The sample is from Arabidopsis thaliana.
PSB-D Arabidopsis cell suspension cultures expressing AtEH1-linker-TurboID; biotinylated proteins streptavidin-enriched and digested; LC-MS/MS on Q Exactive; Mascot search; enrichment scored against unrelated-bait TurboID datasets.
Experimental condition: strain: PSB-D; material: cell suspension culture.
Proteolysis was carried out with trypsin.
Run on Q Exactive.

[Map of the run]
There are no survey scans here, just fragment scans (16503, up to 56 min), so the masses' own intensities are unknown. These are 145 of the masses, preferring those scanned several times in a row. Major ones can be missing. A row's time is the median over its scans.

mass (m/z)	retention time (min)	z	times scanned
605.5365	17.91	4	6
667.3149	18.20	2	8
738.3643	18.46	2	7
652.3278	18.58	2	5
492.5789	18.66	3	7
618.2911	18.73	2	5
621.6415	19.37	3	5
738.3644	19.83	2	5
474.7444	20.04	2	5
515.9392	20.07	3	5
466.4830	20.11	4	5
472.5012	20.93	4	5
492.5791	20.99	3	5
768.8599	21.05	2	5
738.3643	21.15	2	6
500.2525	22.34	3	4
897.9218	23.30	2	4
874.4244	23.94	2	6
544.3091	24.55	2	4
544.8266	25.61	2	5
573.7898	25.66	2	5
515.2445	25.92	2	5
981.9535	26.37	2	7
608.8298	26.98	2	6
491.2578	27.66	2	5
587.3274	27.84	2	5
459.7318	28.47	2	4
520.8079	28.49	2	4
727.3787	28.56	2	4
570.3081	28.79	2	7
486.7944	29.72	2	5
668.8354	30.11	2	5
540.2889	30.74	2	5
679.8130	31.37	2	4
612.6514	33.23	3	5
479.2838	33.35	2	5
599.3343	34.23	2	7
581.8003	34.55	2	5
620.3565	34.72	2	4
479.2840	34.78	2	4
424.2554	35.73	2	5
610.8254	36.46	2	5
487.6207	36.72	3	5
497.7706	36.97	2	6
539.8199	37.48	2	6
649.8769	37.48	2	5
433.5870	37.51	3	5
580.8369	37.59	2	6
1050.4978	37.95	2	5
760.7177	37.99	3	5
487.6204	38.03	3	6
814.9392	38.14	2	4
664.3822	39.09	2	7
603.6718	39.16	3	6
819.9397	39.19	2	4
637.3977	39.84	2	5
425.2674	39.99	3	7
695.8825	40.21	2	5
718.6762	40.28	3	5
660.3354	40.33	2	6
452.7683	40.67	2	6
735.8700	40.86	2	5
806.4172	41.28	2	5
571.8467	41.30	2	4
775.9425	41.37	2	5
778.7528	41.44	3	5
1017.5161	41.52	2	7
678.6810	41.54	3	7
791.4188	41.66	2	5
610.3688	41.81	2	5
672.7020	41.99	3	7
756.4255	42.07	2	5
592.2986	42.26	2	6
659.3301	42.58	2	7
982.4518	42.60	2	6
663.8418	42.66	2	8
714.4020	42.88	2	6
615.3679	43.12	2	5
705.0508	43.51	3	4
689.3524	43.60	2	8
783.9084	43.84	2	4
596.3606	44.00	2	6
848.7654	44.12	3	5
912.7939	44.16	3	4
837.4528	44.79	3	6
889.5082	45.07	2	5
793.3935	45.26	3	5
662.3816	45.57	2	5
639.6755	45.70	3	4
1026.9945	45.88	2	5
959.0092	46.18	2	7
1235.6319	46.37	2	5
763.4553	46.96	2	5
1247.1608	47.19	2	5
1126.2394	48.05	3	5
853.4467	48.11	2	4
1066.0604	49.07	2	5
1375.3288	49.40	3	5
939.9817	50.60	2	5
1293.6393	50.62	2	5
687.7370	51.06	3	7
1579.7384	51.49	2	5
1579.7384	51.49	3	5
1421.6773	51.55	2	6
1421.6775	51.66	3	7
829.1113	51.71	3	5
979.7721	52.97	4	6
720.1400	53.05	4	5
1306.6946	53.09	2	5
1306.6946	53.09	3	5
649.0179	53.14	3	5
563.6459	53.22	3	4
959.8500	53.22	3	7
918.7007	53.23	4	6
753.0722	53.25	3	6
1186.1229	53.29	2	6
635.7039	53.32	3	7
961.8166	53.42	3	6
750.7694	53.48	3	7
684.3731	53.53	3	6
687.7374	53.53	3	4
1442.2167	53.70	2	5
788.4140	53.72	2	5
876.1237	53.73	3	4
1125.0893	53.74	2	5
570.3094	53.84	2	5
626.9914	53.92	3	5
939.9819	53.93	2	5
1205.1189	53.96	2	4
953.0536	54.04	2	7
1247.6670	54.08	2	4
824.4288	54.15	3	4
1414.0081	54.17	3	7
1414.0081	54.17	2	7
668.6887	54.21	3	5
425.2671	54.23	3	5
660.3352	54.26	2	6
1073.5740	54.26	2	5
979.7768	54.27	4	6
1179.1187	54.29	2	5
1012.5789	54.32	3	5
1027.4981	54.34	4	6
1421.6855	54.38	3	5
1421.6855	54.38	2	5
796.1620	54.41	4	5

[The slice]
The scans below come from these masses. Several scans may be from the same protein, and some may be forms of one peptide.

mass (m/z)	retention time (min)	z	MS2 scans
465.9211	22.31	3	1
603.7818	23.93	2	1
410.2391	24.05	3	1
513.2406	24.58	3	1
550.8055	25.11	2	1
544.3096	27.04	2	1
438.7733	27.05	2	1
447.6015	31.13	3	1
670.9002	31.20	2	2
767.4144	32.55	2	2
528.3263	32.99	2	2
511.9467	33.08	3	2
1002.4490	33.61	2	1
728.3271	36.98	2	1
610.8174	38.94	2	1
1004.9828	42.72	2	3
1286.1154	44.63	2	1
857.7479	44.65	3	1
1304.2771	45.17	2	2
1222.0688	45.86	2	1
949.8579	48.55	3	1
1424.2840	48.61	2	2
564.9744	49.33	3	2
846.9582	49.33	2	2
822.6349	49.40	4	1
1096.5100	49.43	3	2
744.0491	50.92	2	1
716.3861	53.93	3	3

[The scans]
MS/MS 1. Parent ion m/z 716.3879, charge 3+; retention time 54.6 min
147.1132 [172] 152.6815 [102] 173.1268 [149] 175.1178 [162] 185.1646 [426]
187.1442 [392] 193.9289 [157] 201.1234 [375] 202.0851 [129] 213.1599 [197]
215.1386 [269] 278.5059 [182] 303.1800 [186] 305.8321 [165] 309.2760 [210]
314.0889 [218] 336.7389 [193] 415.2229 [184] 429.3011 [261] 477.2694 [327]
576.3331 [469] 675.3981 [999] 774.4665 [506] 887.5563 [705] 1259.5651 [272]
Likeliest peptide: unassigned

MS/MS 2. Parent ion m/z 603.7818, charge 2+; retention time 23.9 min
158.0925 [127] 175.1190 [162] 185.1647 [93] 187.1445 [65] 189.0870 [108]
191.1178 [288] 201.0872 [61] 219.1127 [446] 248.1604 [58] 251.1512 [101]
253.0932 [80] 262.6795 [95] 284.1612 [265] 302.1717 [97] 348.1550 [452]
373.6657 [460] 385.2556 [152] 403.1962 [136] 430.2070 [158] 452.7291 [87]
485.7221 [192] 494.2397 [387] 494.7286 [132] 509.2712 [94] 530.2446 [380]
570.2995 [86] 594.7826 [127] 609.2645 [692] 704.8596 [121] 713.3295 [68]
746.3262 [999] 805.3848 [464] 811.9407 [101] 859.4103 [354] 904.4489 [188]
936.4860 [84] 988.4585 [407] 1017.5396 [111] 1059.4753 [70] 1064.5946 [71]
Likeliest peptide: FAELHDTSMR
How sure: 99%
Annotation: y_1+ = 175.1190, y_4+ = 494.2397, y_5+ = 609.2645, y_6+ = 746.3262, y_6++ = 373.6657, y_7+ = 859.4103, y_7++ = 430.2070, y_8+ = 988.4585, y_8++ = 494.7286, y_9+ = 1059.4753, y_9++ = 530.2446, b_2+ = 219.1127, b_3+ = 348.1550, b_6+ = 713.3295, y_1-NH3+ = 158.0925, y_8-H2O++ = 485.7221, a_2+ = 191.1178, p-H2O++ = 594.7826, int(AE) = 201.0872, int(LH) = 251.1512, int(HD) = 253.0932
Probably mixed in: STLVGHDTFTK (2+), giving b_2+ = 189.0870, y_2+ = 248.1604, b_3+ = 302.1717, y_7+ = 805.3848, y_8+ = 904.4489, y_9+ = 1017.5396

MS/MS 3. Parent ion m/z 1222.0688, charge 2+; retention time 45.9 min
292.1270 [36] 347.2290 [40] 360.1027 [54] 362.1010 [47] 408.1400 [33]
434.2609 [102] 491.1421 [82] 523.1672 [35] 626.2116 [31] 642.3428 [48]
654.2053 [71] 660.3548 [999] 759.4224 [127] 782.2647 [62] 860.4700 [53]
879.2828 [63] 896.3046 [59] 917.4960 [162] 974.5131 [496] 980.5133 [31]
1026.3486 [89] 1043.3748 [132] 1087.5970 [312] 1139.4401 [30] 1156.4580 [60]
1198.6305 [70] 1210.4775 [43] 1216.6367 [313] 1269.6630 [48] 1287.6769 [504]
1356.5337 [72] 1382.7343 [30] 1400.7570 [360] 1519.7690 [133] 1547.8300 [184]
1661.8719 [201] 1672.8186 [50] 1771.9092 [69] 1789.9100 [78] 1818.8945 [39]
Likeliest peptide: MDDEYQNFLAELGGTVPESSLK
How sure: 99%
Annotation: y_3+ = 347.2290, y_4+ = 434.2609, y_6+ = 660.3548, y_7+ = 759.4224, y_8+ = 860.4700, y_9+ = 917.4960, y_10+ = 974.5131, y_11+ = 1087.5970, y_12+ = 1216.6367, y_13+ = 1287.6769, y_14+ = 1400.7570, y_15+ = 1547.8300, y_16+ = 1661.8719, b_3+ = 362.1010, b_4+ = 491.1421, b_5+ = 654.2053, b_6+ = 782.2647, b_7+ = 896.3046, b_8+ = 1043.3748, b_9+ = 1156.4580, b_11+ = 1356.5337, y_6-H2O+ = 642.3428, y_12-H2O+ = 1198.6305, y_13-H2O+ = 1269.6630, y_17-H2O+ = 1771.9092, b_7-NH3+ = 879.2828, b_8-NH3+ = 1026.3486, b_9-NH3+ = 1139.4401, b_10-NH3+ = 1210.4775, a_5+ = 626.2116, int(YQ) = 292.1270, int(DDE) = 360.1027, int(DEY) = 408.1400, int(DDEY) = 523.1672

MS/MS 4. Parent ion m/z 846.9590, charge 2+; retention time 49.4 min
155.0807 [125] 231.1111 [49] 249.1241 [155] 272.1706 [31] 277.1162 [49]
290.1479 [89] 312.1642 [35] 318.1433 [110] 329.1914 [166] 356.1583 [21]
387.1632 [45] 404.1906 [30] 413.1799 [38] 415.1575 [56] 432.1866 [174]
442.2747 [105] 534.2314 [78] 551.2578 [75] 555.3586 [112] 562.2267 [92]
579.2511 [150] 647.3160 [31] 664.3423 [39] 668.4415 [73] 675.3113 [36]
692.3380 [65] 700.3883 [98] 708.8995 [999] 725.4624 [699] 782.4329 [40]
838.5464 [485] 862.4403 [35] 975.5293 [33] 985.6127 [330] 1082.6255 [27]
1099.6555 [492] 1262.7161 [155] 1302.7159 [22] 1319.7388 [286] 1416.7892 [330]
Likeliest peptide: EFPGYNFIGLIIGPR
How sure: 99%
Annotation: y_2+ = 272.1706, y_3+ = 329.1914, y_4+ = 442.2747, y_5+ = 555.3586, y_6+ = 668.4415, y_7+ = 725.4624, y_8+ = 838.5464, y_9+ = 985.6127, y_10+ = 1099.6555, y_11+ = 1262.7161, y_12+ = 1319.7388, y_13+ = 1416.7892, y_13++ = 708.8995, y_14++ = 782.4329, b_2+ = 277.1162, y_3-NH3+ = 312.1642, y_10-NH3+ = 1082.6255, y_12-NH3+ = 1302.7159, y_13-NH3++ = 700.3883, b_3-H2O+ = 356.1583, b_4-H2O+ = 413.1799, a_2+ = 249.1241, int(PG) = 155.0807, int(PGY) = 318.1433, int(PGYN) = 432.1866, int(PGYNF) = 579.2511, int(PGYNFI) = 692.3380

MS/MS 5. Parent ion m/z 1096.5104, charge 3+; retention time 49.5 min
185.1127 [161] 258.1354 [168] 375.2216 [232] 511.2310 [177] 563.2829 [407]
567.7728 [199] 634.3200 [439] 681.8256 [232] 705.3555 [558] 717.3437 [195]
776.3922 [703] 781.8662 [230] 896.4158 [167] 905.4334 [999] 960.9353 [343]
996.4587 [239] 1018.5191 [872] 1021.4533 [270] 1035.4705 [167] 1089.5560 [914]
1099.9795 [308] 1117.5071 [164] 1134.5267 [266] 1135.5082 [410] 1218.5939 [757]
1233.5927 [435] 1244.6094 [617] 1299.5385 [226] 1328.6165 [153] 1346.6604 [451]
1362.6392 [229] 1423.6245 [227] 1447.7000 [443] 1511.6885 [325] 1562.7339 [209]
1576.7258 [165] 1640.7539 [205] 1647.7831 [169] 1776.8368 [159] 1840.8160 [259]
Likeliest peptide: YDPSENEDLHVLVEAETQEALEAAAGMVEK
How sure: 99%
Annotation: y_3+ = 375.2216, y_5+ = 563.2829, y_6+ = 634.3200, y_7+ = 705.3555, y_8+ = 776.3922, y_9+ = 905.4334, y_10+ = 1018.5191, y_11+ = 1089.5560, y_12+ = 1218.5939, y_13+ = 1346.6604, y_14+ = 1447.7000, y_15+ = 1576.7258, y_16+ = 1647.7831, y_17+ = 1776.8368, y_29++ = 1562.7339, b_11+ = 1299.5385, b_13+ = 1511.6885, b_14+ = 1640.7539, b_16+ = 1840.8160, b_18++ = 1035.4705, b_19++ = 1099.9795, b_20++ = 1135.5082

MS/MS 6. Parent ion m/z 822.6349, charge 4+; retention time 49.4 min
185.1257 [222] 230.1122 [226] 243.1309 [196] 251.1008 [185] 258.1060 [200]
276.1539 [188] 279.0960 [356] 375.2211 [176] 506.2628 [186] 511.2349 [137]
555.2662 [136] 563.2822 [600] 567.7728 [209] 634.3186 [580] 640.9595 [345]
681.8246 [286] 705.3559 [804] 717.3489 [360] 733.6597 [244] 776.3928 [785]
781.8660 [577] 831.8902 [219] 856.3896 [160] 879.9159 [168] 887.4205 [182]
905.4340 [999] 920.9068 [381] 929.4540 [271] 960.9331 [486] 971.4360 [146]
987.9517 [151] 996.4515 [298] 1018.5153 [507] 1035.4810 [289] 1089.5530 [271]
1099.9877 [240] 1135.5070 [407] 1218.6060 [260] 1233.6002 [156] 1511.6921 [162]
Same neutral mass as scan 5, in a different charge state and at about the same time. Shared peaks include scan 5's y_5+, y_6+, y_7+, y_8+, y_9+, y_10+, y_11+ and y_12+.
Likeliest peptide: YDPSENEDLHVLVEAETQEALEAAAGMVEK
How sure: 99%
Annotation: y_2+ = 276.1539, y_3+ = 375.2211, y_4+ = 506.2628, y_5+ = 563.2822, y_6+ = 634.3186, y_7+ = 705.3559, y_8+ = 776.3928, y_9+ = 905.4340, y_10+ = 1018.5153, y_11+ = 1089.5530, y_12+ = 1218.6060, y_29++++ = 781.8660, b_2+ = 279.0960, b_13+ = 1511.6921, b_15++ = 856.3896, b_16++ = 920.9068, b_17++ = 971.4360, b_19++ = 1099.9877, b_20++ = 1135.5070, y_9-H2O+ = 887.4205, y_17-H2O++ = 879.9159, a_2+ = 251.1008, int(AL) = 185.1257, int(TQ) = 230.1122, int(LE) = 243.1309, int(QE) = 258.1060

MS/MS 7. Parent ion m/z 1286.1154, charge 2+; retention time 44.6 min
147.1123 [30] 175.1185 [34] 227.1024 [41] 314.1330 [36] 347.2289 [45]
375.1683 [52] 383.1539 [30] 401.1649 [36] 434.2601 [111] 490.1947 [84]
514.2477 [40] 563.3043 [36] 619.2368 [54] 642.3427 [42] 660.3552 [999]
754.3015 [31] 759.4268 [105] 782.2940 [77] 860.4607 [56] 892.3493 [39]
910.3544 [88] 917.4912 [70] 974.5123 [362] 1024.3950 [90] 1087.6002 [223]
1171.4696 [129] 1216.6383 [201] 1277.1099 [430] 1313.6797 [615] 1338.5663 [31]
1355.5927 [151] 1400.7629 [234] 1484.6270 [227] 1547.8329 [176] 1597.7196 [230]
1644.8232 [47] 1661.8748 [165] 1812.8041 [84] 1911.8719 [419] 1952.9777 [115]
Relative to scan 3, this peptide measures about 128.09 Da heavier. The peaks in common include scan 3's y_8+, y_9+, y_10+, y_11+, y_12+, y_14+, y_15+ and y_16+. Shifted by that mass: scan 3's b_3+ to 490.1947 (b_4+ here), b_4+ to 619.2368 (b_5+ here), b_5+ to 782.2940 (b_6+ here), b_6+ to 910.3544 (b_7+ here), b_7+ to 1024.3950 (b_8+ here).
Likeliest peptide: KMDDEYQNFLAELGGTVPESSLK
How sure: 99%
Annotation: y_1+ = 147.1123, y_3+ = 347.2289, y_4+ = 434.2601, y_5+ = 563.3043, y_6+ = 660.3552, y_7+ = 759.4268, y_8+ = 860.4607, y_9+ = 917.4912, y_10+ = 974.5123, y_11+ = 1087.6002, y_12+ = 1216.6383, y_14+ = 1400.7629, y_15+ = 1547.8329, y_16+ = 1661.8748, y_18+ = 1952.9777, b_3+ = 375.1683, b_4+ = 490.1947, b_5+ = 619.2368, b_6+ = 782.2940, b_7+ = 910.3544, b_8+ = 1024.3950, b_9+ = 1171.4696, b_11+ = 1355.5927, b_12+ = 1484.6270, b_13+ = 1597.7196, b_16+ = 1812.8041, b_17+ = 1911.8719, y_6-H2O+ = 642.3427, y_16-NH3+ = 1644.8232, b_7-H2O+ = 892.3493, b_11-NH3+ = 1338.5663, a_6+ = 754.3015, p-H2O++ = 1277.1099, int(PE) = 227.1024, int(PES) = 314.1330, int(PESS) = 401.1649, int(PESSL) = 514.2477

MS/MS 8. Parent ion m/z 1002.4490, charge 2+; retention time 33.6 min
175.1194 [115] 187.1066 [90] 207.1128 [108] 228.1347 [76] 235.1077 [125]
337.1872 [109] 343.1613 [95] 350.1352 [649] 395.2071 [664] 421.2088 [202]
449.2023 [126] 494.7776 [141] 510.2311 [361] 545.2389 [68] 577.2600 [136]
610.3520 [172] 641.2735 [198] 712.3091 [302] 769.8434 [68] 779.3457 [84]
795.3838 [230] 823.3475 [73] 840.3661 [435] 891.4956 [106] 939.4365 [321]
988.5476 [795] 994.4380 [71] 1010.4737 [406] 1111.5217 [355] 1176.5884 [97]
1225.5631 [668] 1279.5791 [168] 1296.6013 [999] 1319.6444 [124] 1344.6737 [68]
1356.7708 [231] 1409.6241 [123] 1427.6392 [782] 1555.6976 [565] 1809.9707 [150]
Likeliest peptide: YADVQMANTAVQAMN[Deamidated]GYR
How sure: 99%
Annotation: y_1+ = 175.1194, y_3+ = 395.2071, y_4+ = 510.2311, y_5+ = 641.2735, y_6+ = 712.3091, y_7+ = 840.3661, y_8+ = 939.4365, y_9+ = 1010.4737, y_10+ = 1111.5217, y_11+ = 1225.5631, y_12+ = 1296.6013, y_13+ = 1427.6392, y_14+ = 1555.6976, b_2+ = 235.1077, b_3+ = 350.1352, b_4+ = 449.2023, b_5+ = 577.2600, b_7+ = 779.3457, b_9+ = 994.4380, y_7-NH3+ = 823.3475, y_12-NH3+ = 1279.5791, y_13-H2O+ = 1409.6241, y_14-NH3++ = 769.8434, a_2+ = 207.1128, a_4+ = 421.2088, int(VQ) = 228.1347, int(DVQ) = 343.1613

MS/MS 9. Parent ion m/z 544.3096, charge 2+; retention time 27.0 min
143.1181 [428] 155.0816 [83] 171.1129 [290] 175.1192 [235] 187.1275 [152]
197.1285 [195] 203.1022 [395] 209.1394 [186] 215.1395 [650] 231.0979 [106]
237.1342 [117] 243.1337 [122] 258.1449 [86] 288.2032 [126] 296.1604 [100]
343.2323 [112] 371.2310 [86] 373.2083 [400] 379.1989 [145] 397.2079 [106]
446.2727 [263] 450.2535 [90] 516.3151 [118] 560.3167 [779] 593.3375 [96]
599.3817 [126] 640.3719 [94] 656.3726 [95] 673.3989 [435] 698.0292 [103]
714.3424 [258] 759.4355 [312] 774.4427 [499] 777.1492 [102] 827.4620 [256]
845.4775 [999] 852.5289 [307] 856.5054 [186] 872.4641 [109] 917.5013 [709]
Likeliest peptide: ELATLNGTIR
How sure: 99%
Annotation: y_1+ = 175.1192, y_2+ = 288.2032, y_4+ = 446.2727, y_5+ = 560.3167, y_6+ = 673.3989, y_7+ = 774.4427, y_8+ = 845.4775, b_2+ = 243.1337, y_6-NH3+ = 656.3726, b_3-H2O+ = 296.1604, b_4-H2O+ = 397.2079, a_2+ = 215.1395

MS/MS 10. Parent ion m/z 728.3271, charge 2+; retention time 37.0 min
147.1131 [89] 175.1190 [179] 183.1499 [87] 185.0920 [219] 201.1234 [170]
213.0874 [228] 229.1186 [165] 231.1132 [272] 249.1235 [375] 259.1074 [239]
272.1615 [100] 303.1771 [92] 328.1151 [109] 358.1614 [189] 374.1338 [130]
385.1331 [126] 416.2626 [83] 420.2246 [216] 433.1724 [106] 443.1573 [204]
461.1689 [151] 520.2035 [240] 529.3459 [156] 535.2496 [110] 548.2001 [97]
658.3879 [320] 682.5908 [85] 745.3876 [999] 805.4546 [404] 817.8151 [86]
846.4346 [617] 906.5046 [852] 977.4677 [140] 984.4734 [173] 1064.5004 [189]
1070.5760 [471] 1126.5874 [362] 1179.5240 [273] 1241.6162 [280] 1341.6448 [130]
Likeliest peptide: EFDSMTPLDSWK
How sure: 99%
Annotation: y_1+ = 147.1131, y_3+ = 420.2246, y_4+ = 535.2496, y_6+ = 745.3876, y_7+ = 846.4346, y_8+ = 977.4677, y_9+ = 1064.5004, y_10+ = 1179.5240, b_2-H2O+ = 259.1074, b_3-H2O+ = 374.1338, b_4-H2O+ = 461.1689, a_2+ = 249.1235
Probably mixed in: DPDGYTFELIQR (2+), giving y_1+ = 175.1190, b_2+ = 213.0874, y_2+ = 303.1771, b_3+ = 328.1151, b_4+ = 385.1331, y_3+ = 416.2626, y_4+ = 529.3459, b_5+ = 548.2001, y_5+ = 658.3879, y_6+ = 805.4546, y_7+ = 906.5046, y_9+ = 1126.5874, y_10+ = 1241.6162

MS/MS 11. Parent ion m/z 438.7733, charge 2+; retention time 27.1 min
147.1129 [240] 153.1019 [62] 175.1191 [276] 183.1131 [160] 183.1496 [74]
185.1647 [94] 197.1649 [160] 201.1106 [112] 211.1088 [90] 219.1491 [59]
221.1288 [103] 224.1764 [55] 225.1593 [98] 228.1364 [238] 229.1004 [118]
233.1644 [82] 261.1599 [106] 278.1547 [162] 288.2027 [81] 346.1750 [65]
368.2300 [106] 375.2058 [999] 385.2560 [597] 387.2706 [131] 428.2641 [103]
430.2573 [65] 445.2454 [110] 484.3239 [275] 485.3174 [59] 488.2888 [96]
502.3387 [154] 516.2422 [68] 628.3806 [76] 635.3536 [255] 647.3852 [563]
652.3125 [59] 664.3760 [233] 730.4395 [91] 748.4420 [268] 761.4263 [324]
Likeliest peptide: KLFIPMK
How sure: 99%
Annotation: y_1+ = 147.1129, y_2+ = 278.1547, y_3+ = 375.2058, y_4+ = 488.2888, y_5+ = 635.3536, y_6+ = 748.4420, b_4+ = 502.3387, b_6+ = 730.4395, b_2-H2O+ = 224.1764, b_2-NH3+ = 225.1593, b_4-H2O+ = 484.3239, b_4-NH3+ = 485.3174, p-NH3++ = 430.2573

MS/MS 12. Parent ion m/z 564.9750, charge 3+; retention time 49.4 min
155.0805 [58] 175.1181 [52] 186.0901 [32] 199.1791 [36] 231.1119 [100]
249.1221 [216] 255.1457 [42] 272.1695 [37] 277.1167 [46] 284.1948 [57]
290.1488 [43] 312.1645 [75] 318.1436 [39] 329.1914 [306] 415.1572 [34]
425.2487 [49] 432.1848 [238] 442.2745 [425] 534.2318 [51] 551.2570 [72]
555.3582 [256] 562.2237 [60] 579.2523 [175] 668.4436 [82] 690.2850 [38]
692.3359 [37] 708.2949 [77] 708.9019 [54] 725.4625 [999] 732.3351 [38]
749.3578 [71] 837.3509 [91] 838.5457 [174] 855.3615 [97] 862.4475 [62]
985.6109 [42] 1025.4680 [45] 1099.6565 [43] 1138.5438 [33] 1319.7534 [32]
Same neutral mass as scan 4, in a different charge state and at about the same time. The peaks in common include that scan's y_4+, y_5+, y_6+, y_7+, y_8+, y_9+, y_10+ and y_13++.
Likeliest peptide: EFPGYNFIGLIIGPR
How sure: 99%
Annotation: y_1+ = 175.1181, y_2+ = 272.1695, y_3+ = 329.1914, y_4+ = 442.2745, y_5+ = 555.3582, y_6+ = 668.4436, y_7+ = 725.4625, y_8+ = 838.5457, y_9+ = 985.6109, y_10+ = 1099.6565, y_13++ = 708.9019, b_2+ = 277.1167, b_6+ = 708.2949, b_7+ = 855.3615, b_9+ = 1025.4680, b_10+ = 1138.5438, y_2-NH3+ = 255.1457, y_3-NH3+ = 312.1645, y_4-NH3+ = 425.2487, b_6-H2O+ = 690.2850, b_7-H2O+ = 837.3509, a_2+ = 249.1221, int(PG) = 155.0805, int(IGL) = 284.1948, int(PGY) = 318.1436, int(PGYN) = 432.1848, int(PGYNF) = 579.2523, int(PGYNFI) = 692.3359

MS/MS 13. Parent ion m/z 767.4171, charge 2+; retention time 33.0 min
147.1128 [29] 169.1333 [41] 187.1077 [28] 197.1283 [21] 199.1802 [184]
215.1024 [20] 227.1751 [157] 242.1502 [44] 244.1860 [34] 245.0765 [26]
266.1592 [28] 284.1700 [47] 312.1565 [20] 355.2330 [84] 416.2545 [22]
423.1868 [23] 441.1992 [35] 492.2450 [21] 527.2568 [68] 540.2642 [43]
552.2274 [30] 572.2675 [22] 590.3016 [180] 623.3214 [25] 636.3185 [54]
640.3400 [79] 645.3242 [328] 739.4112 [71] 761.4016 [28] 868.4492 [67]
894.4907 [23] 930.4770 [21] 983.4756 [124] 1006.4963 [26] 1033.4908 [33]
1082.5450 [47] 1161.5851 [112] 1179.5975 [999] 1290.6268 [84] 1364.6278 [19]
Likeliest peptide: LLQPVDEVLNEHK
How sure: 99%
Annotation: y_1+ = 147.1128, y_2+ = 284.1700, y_4+ = 527.2568, y_5+ = 640.3400, y_6+ = 739.4112, y_7+ = 868.4492, y_8+ = 983.4756, y_8++ = 492.2450, y_9+ = 1082.5450, y_10+ = 1179.5975, y_10++ = 590.3016, b_2+ = 227.1751, b_3+ = 355.2330, b_8+ = 894.4907, y_2-H2O+ = 266.1592, y_10-H2O+ = 1161.5851, y_11-NH3+ = 1290.6268, y_11-H2O++ = 645.3242, a_2+ = 199.1802, int(PV-CO) = 169.1333, int(VD-CO) = 187.1077, int(PV) = 197.1283, int(VD) = 215.1024, int(LQ) = 242.1502, int(DE) = 245.0765, int(PVD) = 312.1565, int(PVDE) = 441.1992, int(PVDEV) = 540.2642

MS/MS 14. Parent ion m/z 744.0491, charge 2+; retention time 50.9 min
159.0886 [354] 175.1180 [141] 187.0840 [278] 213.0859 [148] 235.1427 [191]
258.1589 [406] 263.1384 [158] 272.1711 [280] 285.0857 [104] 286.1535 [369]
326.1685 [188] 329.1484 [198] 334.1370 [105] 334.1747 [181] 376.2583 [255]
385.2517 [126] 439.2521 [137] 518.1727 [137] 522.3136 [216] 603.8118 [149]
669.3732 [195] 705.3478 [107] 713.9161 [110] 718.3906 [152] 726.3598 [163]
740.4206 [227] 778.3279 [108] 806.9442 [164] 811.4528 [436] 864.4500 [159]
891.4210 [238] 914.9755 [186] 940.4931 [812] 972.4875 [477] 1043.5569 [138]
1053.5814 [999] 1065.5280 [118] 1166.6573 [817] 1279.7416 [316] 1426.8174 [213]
Likeliest peptide: no confident match
A peptide near this m/z would explain some peaks: VWDTDGEFLLIEAAFHLPR (3+), giving y_1+ = 175.1180, y_2+ = 272.1711, b_2+ = 286.1535, y_4+ = 522.3136, y_6+ = 740.4206, y_7+ = 811.4528, y_9+ = 1053.5814, y_12+ = 1426.8174

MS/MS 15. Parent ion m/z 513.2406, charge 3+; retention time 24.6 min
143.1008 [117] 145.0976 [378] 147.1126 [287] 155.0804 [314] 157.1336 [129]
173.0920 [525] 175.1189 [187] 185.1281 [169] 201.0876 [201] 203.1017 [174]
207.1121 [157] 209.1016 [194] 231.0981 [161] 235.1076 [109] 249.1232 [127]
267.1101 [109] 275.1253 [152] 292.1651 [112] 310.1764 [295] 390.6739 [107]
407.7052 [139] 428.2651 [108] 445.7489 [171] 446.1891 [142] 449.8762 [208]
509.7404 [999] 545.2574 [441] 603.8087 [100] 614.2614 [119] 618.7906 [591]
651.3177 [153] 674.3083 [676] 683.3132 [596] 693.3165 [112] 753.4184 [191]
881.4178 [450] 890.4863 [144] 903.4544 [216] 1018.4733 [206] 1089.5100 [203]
Likeliest peptide: ATEFAHETHGFYK
How sure: 99%
Annotation: y_1+ = 147.1126, y_2+ = 310.1764, y_5+ = 651.3177, y_7+ = 881.4178, y_8+ = 1018.4733, y_8++ = 509.7404, y_9+ = 1089.5100, y_9++ = 545.2574, y_10++ = 618.7906, y_11++ = 683.3132, b_2+ = 173.0920, y_2-H2O+ = 292.1651, y_4-NH3++ = 249.1232, y_11-H2O++ = 674.3083, b_2-H2O+ = 155.0804, a_2+ = 145.0976, int(TE-CO) = 203.1017, int(AH) = 209.1016, int(TE) = 231.0981, int(HE) = 267.1101

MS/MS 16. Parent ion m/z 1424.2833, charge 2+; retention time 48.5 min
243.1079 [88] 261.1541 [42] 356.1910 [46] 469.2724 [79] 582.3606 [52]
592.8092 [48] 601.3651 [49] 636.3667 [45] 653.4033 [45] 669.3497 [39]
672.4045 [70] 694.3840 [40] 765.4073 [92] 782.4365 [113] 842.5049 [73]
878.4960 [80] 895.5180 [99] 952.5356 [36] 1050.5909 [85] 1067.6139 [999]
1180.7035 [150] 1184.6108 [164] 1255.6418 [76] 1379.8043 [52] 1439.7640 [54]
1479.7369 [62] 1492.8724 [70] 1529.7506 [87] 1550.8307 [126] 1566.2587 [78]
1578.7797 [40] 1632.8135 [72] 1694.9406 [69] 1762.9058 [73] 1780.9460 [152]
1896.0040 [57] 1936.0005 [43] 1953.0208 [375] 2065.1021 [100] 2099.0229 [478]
Likeliest peptide: LLNQLAEIGNSSDLQALPQGLANLLNK
How sure: 99%
Annotation: y_2+ = 261.1541, y_5+ = 601.3651, y_6+ = 672.4045, y_8+ = 842.5049, y_10+ = 1067.6139, y_11+ = 1180.7035, y_13+ = 1379.8043, y_14+ = 1492.8724, y_16+ = 1694.9406, y_18+ = 1896.0040, y_19+ = 1953.0208, b_4+ = 469.2724, b_5+ = 582.3606, b_6+ = 653.4033, b_7+ = 782.4365, b_8+ = 895.5180, b_9+ = 952.5356, b_17+ = 1780.9460, y_10-NH3+ = 1050.5909, y_19-NH3+ = 1936.0005, b_6-NH3+ = 636.3667, b_7-NH3+ = 765.4073, b_8-NH3+ = 878.4960, b_15-H2O+ = 1578.7797, b_17-H2O+ = 1762.9058, int(NQ) = 243.1079, int(LNQ) = 356.1910

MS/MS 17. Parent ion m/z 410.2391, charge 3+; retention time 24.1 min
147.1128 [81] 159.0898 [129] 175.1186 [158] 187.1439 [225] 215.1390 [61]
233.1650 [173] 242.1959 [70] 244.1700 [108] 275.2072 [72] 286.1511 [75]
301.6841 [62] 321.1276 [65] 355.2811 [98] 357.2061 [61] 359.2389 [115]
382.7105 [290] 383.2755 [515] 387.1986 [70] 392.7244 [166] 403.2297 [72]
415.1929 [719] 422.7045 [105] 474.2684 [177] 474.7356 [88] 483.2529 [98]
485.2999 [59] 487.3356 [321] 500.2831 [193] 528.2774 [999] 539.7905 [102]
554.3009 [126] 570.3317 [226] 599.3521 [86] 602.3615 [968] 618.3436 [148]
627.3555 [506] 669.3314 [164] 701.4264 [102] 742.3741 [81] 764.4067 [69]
Likeliest peptide: REELVDAIRK
How sure: 99%
Annotation: y_1+ = 147.1128, y_4+ = 487.3356, y_4++ = 244.1700, y_5+ = 602.3615, y_5++ = 301.6841, y_6+ = 701.4264, b_2+ = 286.1511, b_3+ = 415.1929, b_4+ = 528.2774, b_6+ = 742.3741, a_3+ = 387.1986, a_4+ = 500.2831

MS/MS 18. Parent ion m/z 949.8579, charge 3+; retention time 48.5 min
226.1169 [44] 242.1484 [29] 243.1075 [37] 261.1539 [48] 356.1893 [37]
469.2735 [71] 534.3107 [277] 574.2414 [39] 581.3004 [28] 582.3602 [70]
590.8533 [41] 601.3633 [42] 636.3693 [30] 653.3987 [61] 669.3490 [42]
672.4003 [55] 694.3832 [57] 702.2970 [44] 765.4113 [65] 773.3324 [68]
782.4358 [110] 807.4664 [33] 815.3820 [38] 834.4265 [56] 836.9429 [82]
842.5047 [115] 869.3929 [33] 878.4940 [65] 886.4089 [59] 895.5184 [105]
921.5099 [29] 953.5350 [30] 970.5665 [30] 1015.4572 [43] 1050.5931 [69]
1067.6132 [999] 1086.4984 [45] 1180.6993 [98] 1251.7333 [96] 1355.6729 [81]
Same neutral mass as scan 16, at another charge and at about the same time. Recurring here: that scan's b_7+, b_8+, y_2+, y_5+, y_6+, y_8+, y_10+ and y_11+.
Likeliest peptide: LLNQLAEIGNSSDLQALPQGLANLLNK
How sure: 99%
Annotation: y_2+ = 261.1539, y_5+ = 601.3633, y_6+ = 672.4003, y_8+ = 842.5047, y_9+ = 970.5665, y_10+ = 1067.6132, y_10++ = 534.3107, y_11+ = 1180.6993, y_11++ = 590.8533, y_12+ = 1251.7333, b_4+ = 469.2735, b_5+ = 582.3602, b_6+ = 653.3987, b_7+ = 782.4358, b_8+ = 895.5184, b_13+ = 1355.6729, y_9-NH3+ = 953.5350, y_10-NH3+ = 1050.5931, b_6-NH3+ = 636.3693, b_7-NH3+ = 765.4113, b_8-NH3+ = 878.4940, int(PQ) = 226.1169, int(QL) = 242.1484, int(NQ) = 243.1075, int(LNQ) = 356.1893, int(PQGLAN) = 581.3004

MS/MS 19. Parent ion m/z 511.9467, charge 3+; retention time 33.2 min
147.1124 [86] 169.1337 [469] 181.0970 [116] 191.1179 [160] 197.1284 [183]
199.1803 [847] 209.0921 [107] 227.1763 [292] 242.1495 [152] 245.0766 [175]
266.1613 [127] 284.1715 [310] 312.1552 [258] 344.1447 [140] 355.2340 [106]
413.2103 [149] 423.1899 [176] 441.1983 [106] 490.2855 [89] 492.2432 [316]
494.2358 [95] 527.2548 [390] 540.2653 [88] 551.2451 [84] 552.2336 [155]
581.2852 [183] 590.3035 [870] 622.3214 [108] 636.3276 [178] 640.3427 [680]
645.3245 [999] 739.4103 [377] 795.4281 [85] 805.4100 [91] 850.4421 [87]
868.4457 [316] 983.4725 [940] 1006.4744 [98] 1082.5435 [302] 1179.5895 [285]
The same neutral mass as scan 13, in a different charge state and at about the same time. Recurring here: that scan's y_5+, y_6+, y_7+, y_8+, y_8++, y_9+, y_10+ and y_10++.
Likeliest peptide: LLQPVDEVLNEHK
How sure: 99%
Annotation: y_1+ = 147.1124, y_2+ = 284.1715, y_3+ = 413.2103, y_4+ = 527.2548, y_5+ = 640.3427, y_6+ = 739.4103, y_7+ = 868.4457, y_8+ = 983.4725, y_8++ = 492.2432, y_9+ = 1082.5435, y_10+ = 1179.5895, y_10++ = 590.3035, b_2+ = 227.1763, b_3+ = 355.2340, b_7+ = 795.4281, y_2-H2O+ = 266.1613, y_5-H2O+ = 622.3214, y_5-NH3++ = 312.1552, y_7-H2O+ = 850.4421, y_11-H2O++ = 645.3245, a_2+ = 199.1803, int(PV-CO) = 169.1337, int(PV) = 197.1284, int(LQ) = 242.1495, int(DE) = 245.0766, int(VDE) = 344.1447, int(PVDE) = 441.1983, int(LNEH) = 494.2358, int(PVDEV) = 540.2653

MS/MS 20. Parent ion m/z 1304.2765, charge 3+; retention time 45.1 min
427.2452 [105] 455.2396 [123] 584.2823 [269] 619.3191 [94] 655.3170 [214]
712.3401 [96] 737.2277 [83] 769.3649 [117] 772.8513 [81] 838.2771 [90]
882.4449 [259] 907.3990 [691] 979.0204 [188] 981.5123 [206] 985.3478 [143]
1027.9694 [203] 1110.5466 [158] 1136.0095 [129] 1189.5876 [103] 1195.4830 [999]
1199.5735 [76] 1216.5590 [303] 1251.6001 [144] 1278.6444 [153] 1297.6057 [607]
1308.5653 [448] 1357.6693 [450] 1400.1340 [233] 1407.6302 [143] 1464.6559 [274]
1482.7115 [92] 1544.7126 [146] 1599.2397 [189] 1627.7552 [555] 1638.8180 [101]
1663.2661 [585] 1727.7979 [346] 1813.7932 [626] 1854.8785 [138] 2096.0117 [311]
Likeliest peptide: no confident match

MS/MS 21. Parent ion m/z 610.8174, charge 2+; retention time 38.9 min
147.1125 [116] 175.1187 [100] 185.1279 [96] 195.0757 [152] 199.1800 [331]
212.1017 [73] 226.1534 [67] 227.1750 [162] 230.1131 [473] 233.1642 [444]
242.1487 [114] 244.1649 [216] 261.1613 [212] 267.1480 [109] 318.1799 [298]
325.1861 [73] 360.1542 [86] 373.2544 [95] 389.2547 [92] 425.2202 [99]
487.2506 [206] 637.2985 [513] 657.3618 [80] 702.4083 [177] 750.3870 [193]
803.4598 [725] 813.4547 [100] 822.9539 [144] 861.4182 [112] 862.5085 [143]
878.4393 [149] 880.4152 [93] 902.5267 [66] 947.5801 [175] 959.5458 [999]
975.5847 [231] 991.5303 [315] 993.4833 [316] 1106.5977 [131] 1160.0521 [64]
Likeliest peptide: TQIQLPDFMK
How sure: 99%
Annotation: y_1+ = 147.1125, y_3+ = 425.2202, y_5+ = 637.2985, y_6+ = 750.3870, y_7+ = 878.4393, y_8+ = 991.5303, b_2+ = 230.1131, y_7-NH3+ = 861.4182, b_2-H2O+ = 212.1017, b_3-H2O+ = 325.1861, int(PDF) = 360.1542
Probably mixed in: LFGVTTLDVVR (2+), giving y_1+ = 175.1187, b_2+ = 261.1613, b_3+ = 318.1799, y_3+ = 373.2544, y_6+ = 702.4083, y_7+ = 803.4598, y_8+ = 902.5267, y_9+ = 959.5458

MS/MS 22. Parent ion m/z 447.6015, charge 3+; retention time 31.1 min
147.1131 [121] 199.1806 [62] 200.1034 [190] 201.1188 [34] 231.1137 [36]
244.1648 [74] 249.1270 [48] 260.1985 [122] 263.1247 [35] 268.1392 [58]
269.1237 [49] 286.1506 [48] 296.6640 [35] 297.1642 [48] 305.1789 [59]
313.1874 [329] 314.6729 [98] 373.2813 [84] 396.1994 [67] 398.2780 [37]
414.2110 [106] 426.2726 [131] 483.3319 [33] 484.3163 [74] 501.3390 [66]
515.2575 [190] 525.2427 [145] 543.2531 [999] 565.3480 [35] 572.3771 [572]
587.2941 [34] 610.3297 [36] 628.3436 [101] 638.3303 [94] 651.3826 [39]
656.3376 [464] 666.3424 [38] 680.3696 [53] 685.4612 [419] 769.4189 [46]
Likeliest peptide: ERQEIIAQIIK
How sure: 99%
Annotation: y_1+ = 147.1131, y_2+ = 260.1985, y_3+ = 373.2813, y_4+ = 501.3390, y_5+ = 572.3771, y_6+ = 685.4612, b_2+ = 286.1506, b_3+ = 414.2110, b_4+ = 543.2531, b_5+ = 656.3376, b_6+ = 769.4189, y_4-H2O+ = 483.3319, y_4-NH3+ = 484.3163, b_2-H2O+ = 268.1392, b_2-NH3+ = 269.1237, b_3-H2O+ = 396.1994, b_4-H2O+ = 525.2427, b_4-H2O++ = 263.1247, b_5-H2O+ = 638.3303, a_4+ = 515.2575, a_5+ = 628.3436, int(AQ) = 200.1034, int(IAQ) = 313.1874, int(IIAQ) = 426.2726

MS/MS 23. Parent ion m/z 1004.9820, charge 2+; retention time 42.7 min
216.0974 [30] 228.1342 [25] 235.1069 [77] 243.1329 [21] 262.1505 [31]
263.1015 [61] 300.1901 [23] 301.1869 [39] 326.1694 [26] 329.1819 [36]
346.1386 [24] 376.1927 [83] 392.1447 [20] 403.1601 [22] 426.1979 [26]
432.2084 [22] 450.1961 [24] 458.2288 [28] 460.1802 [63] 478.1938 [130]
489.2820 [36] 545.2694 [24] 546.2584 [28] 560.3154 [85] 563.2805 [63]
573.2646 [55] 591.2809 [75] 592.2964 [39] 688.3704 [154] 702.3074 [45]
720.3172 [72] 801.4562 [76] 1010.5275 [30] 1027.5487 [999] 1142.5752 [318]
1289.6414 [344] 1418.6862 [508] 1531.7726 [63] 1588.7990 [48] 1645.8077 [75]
Likeliest peptide: DFTGGIEFDPEIQALNSR
How sure: 99%
Annotation: y_2+ = 262.1505, y_3+ = 376.1927, y_4+ = 489.2820, y_5+ = 560.3154, y_6+ = 688.3704, y_7+ = 801.4562, y_9+ = 1027.5487, y_10+ = 1142.5752, y_11+ = 1289.6414, y_12+ = 1418.6862, y_13+ = 1531.7726, y_14+ = 1588.7990, y_15+ = 1645.8077, b_2+ = 263.1015, b_5+ = 478.1938, b_6+ = 591.2809, b_7+ = 720.3172, y_9-NH3+ = 1010.5275, y_10-NH3++ = 563.2805, b_3-H2O+ = 346.1386, b_4-H2O+ = 403.1601, b_5-H2O+ = 460.1802, b_6-H2O+ = 573.2646, b_7-H2O+ = 702.3074, a_2+ = 235.1069, a_5+ = 450.1961, int(TGG) = 216.0974, int(LN) = 228.1342, int(IE) = 243.1329, int(TGGI) = 329.1819, int(EFD) = 392.1447

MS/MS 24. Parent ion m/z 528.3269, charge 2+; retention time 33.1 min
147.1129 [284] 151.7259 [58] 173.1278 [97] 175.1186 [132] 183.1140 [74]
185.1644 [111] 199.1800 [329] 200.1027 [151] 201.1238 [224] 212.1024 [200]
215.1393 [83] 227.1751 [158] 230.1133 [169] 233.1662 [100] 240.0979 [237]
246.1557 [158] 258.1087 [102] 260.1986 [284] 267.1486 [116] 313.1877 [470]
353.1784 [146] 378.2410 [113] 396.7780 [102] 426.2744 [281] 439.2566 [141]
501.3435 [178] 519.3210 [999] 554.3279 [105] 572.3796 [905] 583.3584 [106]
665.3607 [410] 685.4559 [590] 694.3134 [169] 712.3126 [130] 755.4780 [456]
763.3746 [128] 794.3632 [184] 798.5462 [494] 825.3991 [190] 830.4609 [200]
Compared with scan 22, this peptide measures about 285.14 Da lighter. Shared peaks include that scan's y_1+, y_2+, y_4+, y_5+ and y_6+. Shifted by that mass: scan 22's b_4+ to 258.1087 (b_2+ here).
Likeliest peptide: QEIIAQIIK
How sure: 99%
Annotation: y_1+ = 147.1129, y_2+ = 260.1986, y_4+ = 501.3435, y_5+ = 572.3796, y_6+ = 685.4559, y_7+ = 798.5462, b_2+ = 258.1087, b_2-H2O+ = 240.0979, b_3-H2O+ = 353.1784, b_6-H2O+ = 665.3607, a_2+ = 230.1133, p-H2O++ = 519.3210, int(II-CO) = 199.1800, int(AQ) = 200.1027, int(II) = 227.1751, int(IAQ) = 313.1877, int(IIAQ) = 426.2744

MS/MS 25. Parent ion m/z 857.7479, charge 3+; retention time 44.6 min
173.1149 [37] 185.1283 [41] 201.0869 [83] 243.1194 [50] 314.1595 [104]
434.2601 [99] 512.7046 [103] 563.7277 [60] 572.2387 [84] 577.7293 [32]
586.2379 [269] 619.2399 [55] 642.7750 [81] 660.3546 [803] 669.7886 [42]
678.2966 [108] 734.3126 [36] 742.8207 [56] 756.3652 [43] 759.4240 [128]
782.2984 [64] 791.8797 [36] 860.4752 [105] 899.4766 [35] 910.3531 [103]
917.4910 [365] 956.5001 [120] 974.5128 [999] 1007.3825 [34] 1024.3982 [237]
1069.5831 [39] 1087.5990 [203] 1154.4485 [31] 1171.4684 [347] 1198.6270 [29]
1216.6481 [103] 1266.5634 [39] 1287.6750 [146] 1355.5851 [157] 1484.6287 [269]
The same neutral mass as scan 7, at another charge and at about the same time. Recurring here: scan 7's y_4+, y_6+, y_7+, y_8+, y_9+, y_10+, y_11+ and y_12+.
Likeliest peptide: KMDDEYQNFLAELGGTVPESSLK
How sure: 99%
Annotation: y_4+ = 434.2601, y_6+ = 660.3546, y_7+ = 759.4240, y_8+ = 860.4752, y_9+ = 917.4910, y_10+ = 974.5128, y_11+ = 1087.5990, y_12+ = 1216.6481, y_13+ = 1287.6750, b_5+ = 619.2399, b_6+ = 782.2984, b_7+ = 910.3531, b_8+ = 1024.3982, b_8++ = 512.7046, b_9+ = 1171.4684, b_9++ = 586.2379, b_10++ = 642.7750, b_11+ = 1355.5851, b_11++ = 678.2966, b_12+ = 1484.6287, b_12++ = 742.8207, y_9-H2O+ = 899.4766, y_10-H2O+ = 956.5001, y_11-H2O+ = 1069.5831, y_12-H2O+ = 1198.6270, b_2-NH3+ = 243.1194, b_8-NH3+ = 1007.3825, b_9-NH3+ = 1154.4485, b_9-NH3++ = 577.7293, b_11-NH3++ = 669.7886, b_12-NH3++ = 734.3126, int(LA) = 185.1283, int(AE) = 201.0869

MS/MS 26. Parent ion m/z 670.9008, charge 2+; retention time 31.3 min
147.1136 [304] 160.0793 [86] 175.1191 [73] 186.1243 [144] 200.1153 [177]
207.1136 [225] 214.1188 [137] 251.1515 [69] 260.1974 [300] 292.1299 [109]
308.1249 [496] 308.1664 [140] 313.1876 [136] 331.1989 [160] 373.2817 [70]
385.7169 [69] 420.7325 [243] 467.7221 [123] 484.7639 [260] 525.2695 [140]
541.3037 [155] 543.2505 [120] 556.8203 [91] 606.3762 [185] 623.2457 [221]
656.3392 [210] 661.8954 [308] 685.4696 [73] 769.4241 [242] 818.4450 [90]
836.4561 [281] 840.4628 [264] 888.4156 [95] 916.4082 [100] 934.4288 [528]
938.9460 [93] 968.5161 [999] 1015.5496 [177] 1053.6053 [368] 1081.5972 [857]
Same neutral mass as scan 22, at another charge and at about the same time. Shared peaks include that scan's b_4+, b_5+, b_6+, y_1+, y_2+, y_3+ and y_6+.
Likeliest peptide: ERQEIIAQIIK
How sure: 99%
Annotation: y_1+ = 147.1136, y_2+ = 260.1974, y_3+ = 373.2817, y_6+ = 685.4696, y_10++ = 606.3762, b_4+ = 543.2505, b_5+ = 656.3392, b_6+ = 769.4241, b_7+ = 840.4628, b_7++ = 420.7325, b_8+ = 968.5161, b_8++ = 484.7639, b_9+ = 1081.5972, b_9++ = 541.3037, a_9+ = 1053.6053, p-H2O++ = 661.8954, int(IAQ) = 313.1876

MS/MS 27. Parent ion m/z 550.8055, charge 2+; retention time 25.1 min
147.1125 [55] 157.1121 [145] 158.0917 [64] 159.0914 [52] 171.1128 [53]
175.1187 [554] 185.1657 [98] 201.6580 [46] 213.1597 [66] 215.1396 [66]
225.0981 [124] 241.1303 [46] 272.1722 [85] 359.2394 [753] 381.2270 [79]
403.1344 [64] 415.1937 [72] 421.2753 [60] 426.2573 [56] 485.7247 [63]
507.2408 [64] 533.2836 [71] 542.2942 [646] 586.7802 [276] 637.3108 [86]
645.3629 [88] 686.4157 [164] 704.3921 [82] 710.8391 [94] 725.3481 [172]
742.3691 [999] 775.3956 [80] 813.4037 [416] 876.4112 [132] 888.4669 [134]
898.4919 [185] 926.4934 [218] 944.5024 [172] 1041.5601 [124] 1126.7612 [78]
Compared with scan 17, the neutral mass is about 128.10 Da lighter. The peaks in common include that scan's b_3+ and b_6+. Shifted by that mass: that scan's y_4+ to 359.2394 (y_3+ here).
Likeliest peptide: REELVDAIR
How sure: 99%
Annotation: y_1+ = 175.1187, y_3+ = 359.2394, y_6+ = 686.4157, y_8+ = 944.5024, b_3+ = 415.1937, b_6+ = 742.3691, b_7+ = 813.4037, b_8+ = 926.4934, y_1-NH3+ = 158.0917, b_6-NH3+ = 725.3481, a_8+ = 898.4919, p-NH3++ = 542.2942, int(LV-CO) = 185.1657, int(LV) = 213.1597

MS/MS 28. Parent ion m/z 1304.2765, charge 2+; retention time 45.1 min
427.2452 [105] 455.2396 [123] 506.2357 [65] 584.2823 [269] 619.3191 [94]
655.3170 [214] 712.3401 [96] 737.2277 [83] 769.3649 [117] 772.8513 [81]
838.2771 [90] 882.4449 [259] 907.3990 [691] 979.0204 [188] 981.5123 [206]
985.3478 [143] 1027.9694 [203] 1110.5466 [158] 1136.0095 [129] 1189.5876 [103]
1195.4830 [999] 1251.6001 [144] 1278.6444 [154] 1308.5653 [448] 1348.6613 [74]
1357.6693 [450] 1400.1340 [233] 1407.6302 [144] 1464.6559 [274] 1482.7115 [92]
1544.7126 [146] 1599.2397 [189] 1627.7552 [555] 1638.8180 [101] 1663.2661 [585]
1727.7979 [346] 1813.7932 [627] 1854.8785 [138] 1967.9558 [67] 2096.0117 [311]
Likeliest peptide: no confident match

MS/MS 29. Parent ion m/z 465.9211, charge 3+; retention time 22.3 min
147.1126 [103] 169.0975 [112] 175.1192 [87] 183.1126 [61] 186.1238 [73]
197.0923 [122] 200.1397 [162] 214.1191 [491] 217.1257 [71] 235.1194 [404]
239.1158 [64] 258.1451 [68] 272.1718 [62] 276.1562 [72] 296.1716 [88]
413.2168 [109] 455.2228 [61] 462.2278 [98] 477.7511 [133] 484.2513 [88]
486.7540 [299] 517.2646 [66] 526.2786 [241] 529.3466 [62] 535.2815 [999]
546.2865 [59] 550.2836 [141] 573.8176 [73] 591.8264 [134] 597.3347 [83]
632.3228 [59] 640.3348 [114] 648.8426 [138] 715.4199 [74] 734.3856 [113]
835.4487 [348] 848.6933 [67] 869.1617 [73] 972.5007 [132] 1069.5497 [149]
Likeliest peptide: VNIPHTHLAHEK
How sure: 99%
Annotation: y_1+ = 147.1126, y_2+ = 276.1562, y_3+ = 413.2168, y_4+ = 484.2513, y_5+ = 597.3347, y_6+ = 734.3856, y_7+ = 835.4487, y_8+ = 972.5007, y_8++ = 486.7540, y_9+ = 1069.5497, y_9++ = 535.2815, y_10++ = 591.8264, y_11++ = 648.8426, b_2+ = 214.1191, y_2-H2O+ = 258.1451, y_8-H2O++ = 477.7511, y_9-H2O++ = 526.2786, y_11-NH3++ = 640.3348, b_2-NH3+ = 197.0923, a_2+ = 186.1238, int(PH) = 235.1194, int(HT) = 239.1158

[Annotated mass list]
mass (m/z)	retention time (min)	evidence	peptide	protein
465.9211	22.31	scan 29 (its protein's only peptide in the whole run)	VNIPHTHLAHEK	At3g23300 (or a close relative) (rests on one peptide)
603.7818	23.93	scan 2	FAELHDTSMR	ACC2 (or a close relative)
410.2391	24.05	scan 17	REELVDAIRK	ACC2
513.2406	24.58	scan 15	ATEFAHETHGFYK	AKR4C8
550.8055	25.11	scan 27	REELVDAIR	ACC2
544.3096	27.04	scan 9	ELATLNGTIR	SF1
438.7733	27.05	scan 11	KLFIPMK	SF1
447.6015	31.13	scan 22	ERQEIIAQIIK	SF1
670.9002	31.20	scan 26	ERQEIIAQIIK	SF1
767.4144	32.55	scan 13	LLQPVDEVLNEHK	SF1
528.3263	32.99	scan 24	QEIIAQIIK	SF1
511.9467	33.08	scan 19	LLQPVDEVLNEHK	SF1
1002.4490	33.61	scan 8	YADVQMANTAVQAMN[Deamidated]GYR	SF1
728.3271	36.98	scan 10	EFDSMTPLDSWK	ASNAP2
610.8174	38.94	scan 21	TQIQLPDFMK	SF1
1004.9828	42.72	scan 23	DFTGGIEFDPEIQALNSR	SF1
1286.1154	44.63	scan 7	KMDDEYQNFLAELGGTVPESSLK	SF1
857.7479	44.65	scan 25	KMDDEYQNFLAELGGTVPESSLK	SF1
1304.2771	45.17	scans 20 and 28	unknown	-
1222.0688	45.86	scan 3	MDDEYQNFLAELGGTVPESSLK	SF1
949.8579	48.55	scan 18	LLNQLAEIGNSSDLQALPQGLANLLNK	ACC2 (or a close relative)
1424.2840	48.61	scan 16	LLNQLAEIGNSSDLQALPQGLANLLNK	ACC2 (or a close relative)
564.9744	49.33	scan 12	EFPGYNFIGLIIGPR	SF1
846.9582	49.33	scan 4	EFPGYNFIGLIIGPR	SF1
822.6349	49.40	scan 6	YDPSENEDLHVLVEAETQEALEAAAGMVEK	SF1
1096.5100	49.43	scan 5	YDPSENEDLHVLVEAETQEALEAAAGMVEK	SF1
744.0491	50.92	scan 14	unknown	-
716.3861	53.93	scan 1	unknown	-

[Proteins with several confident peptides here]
- Scans 2, 16, 17, 18 and 27: 4 peptides of Acetyl-CoA carboxylase 2 (ACC2, F4I1L3). These scans cover residues 2203-2212, 2311-2337 and 2343-2352 of its 2355 residues. 2 of the peptides could also come from a close relative.
- Scans 3, 4, 5, 6, 7, 8, 9, 11, 12, 13, 19, 21, 22, 23, 24, 25 and 26: 12 peptides of Splicing factor-like protein 1 (SF1, Q9LU44). These scans cover residues 137-164, 215-225, 244-265, 301-343, 349-358, 411-433 and 528-545 of its 804 residues.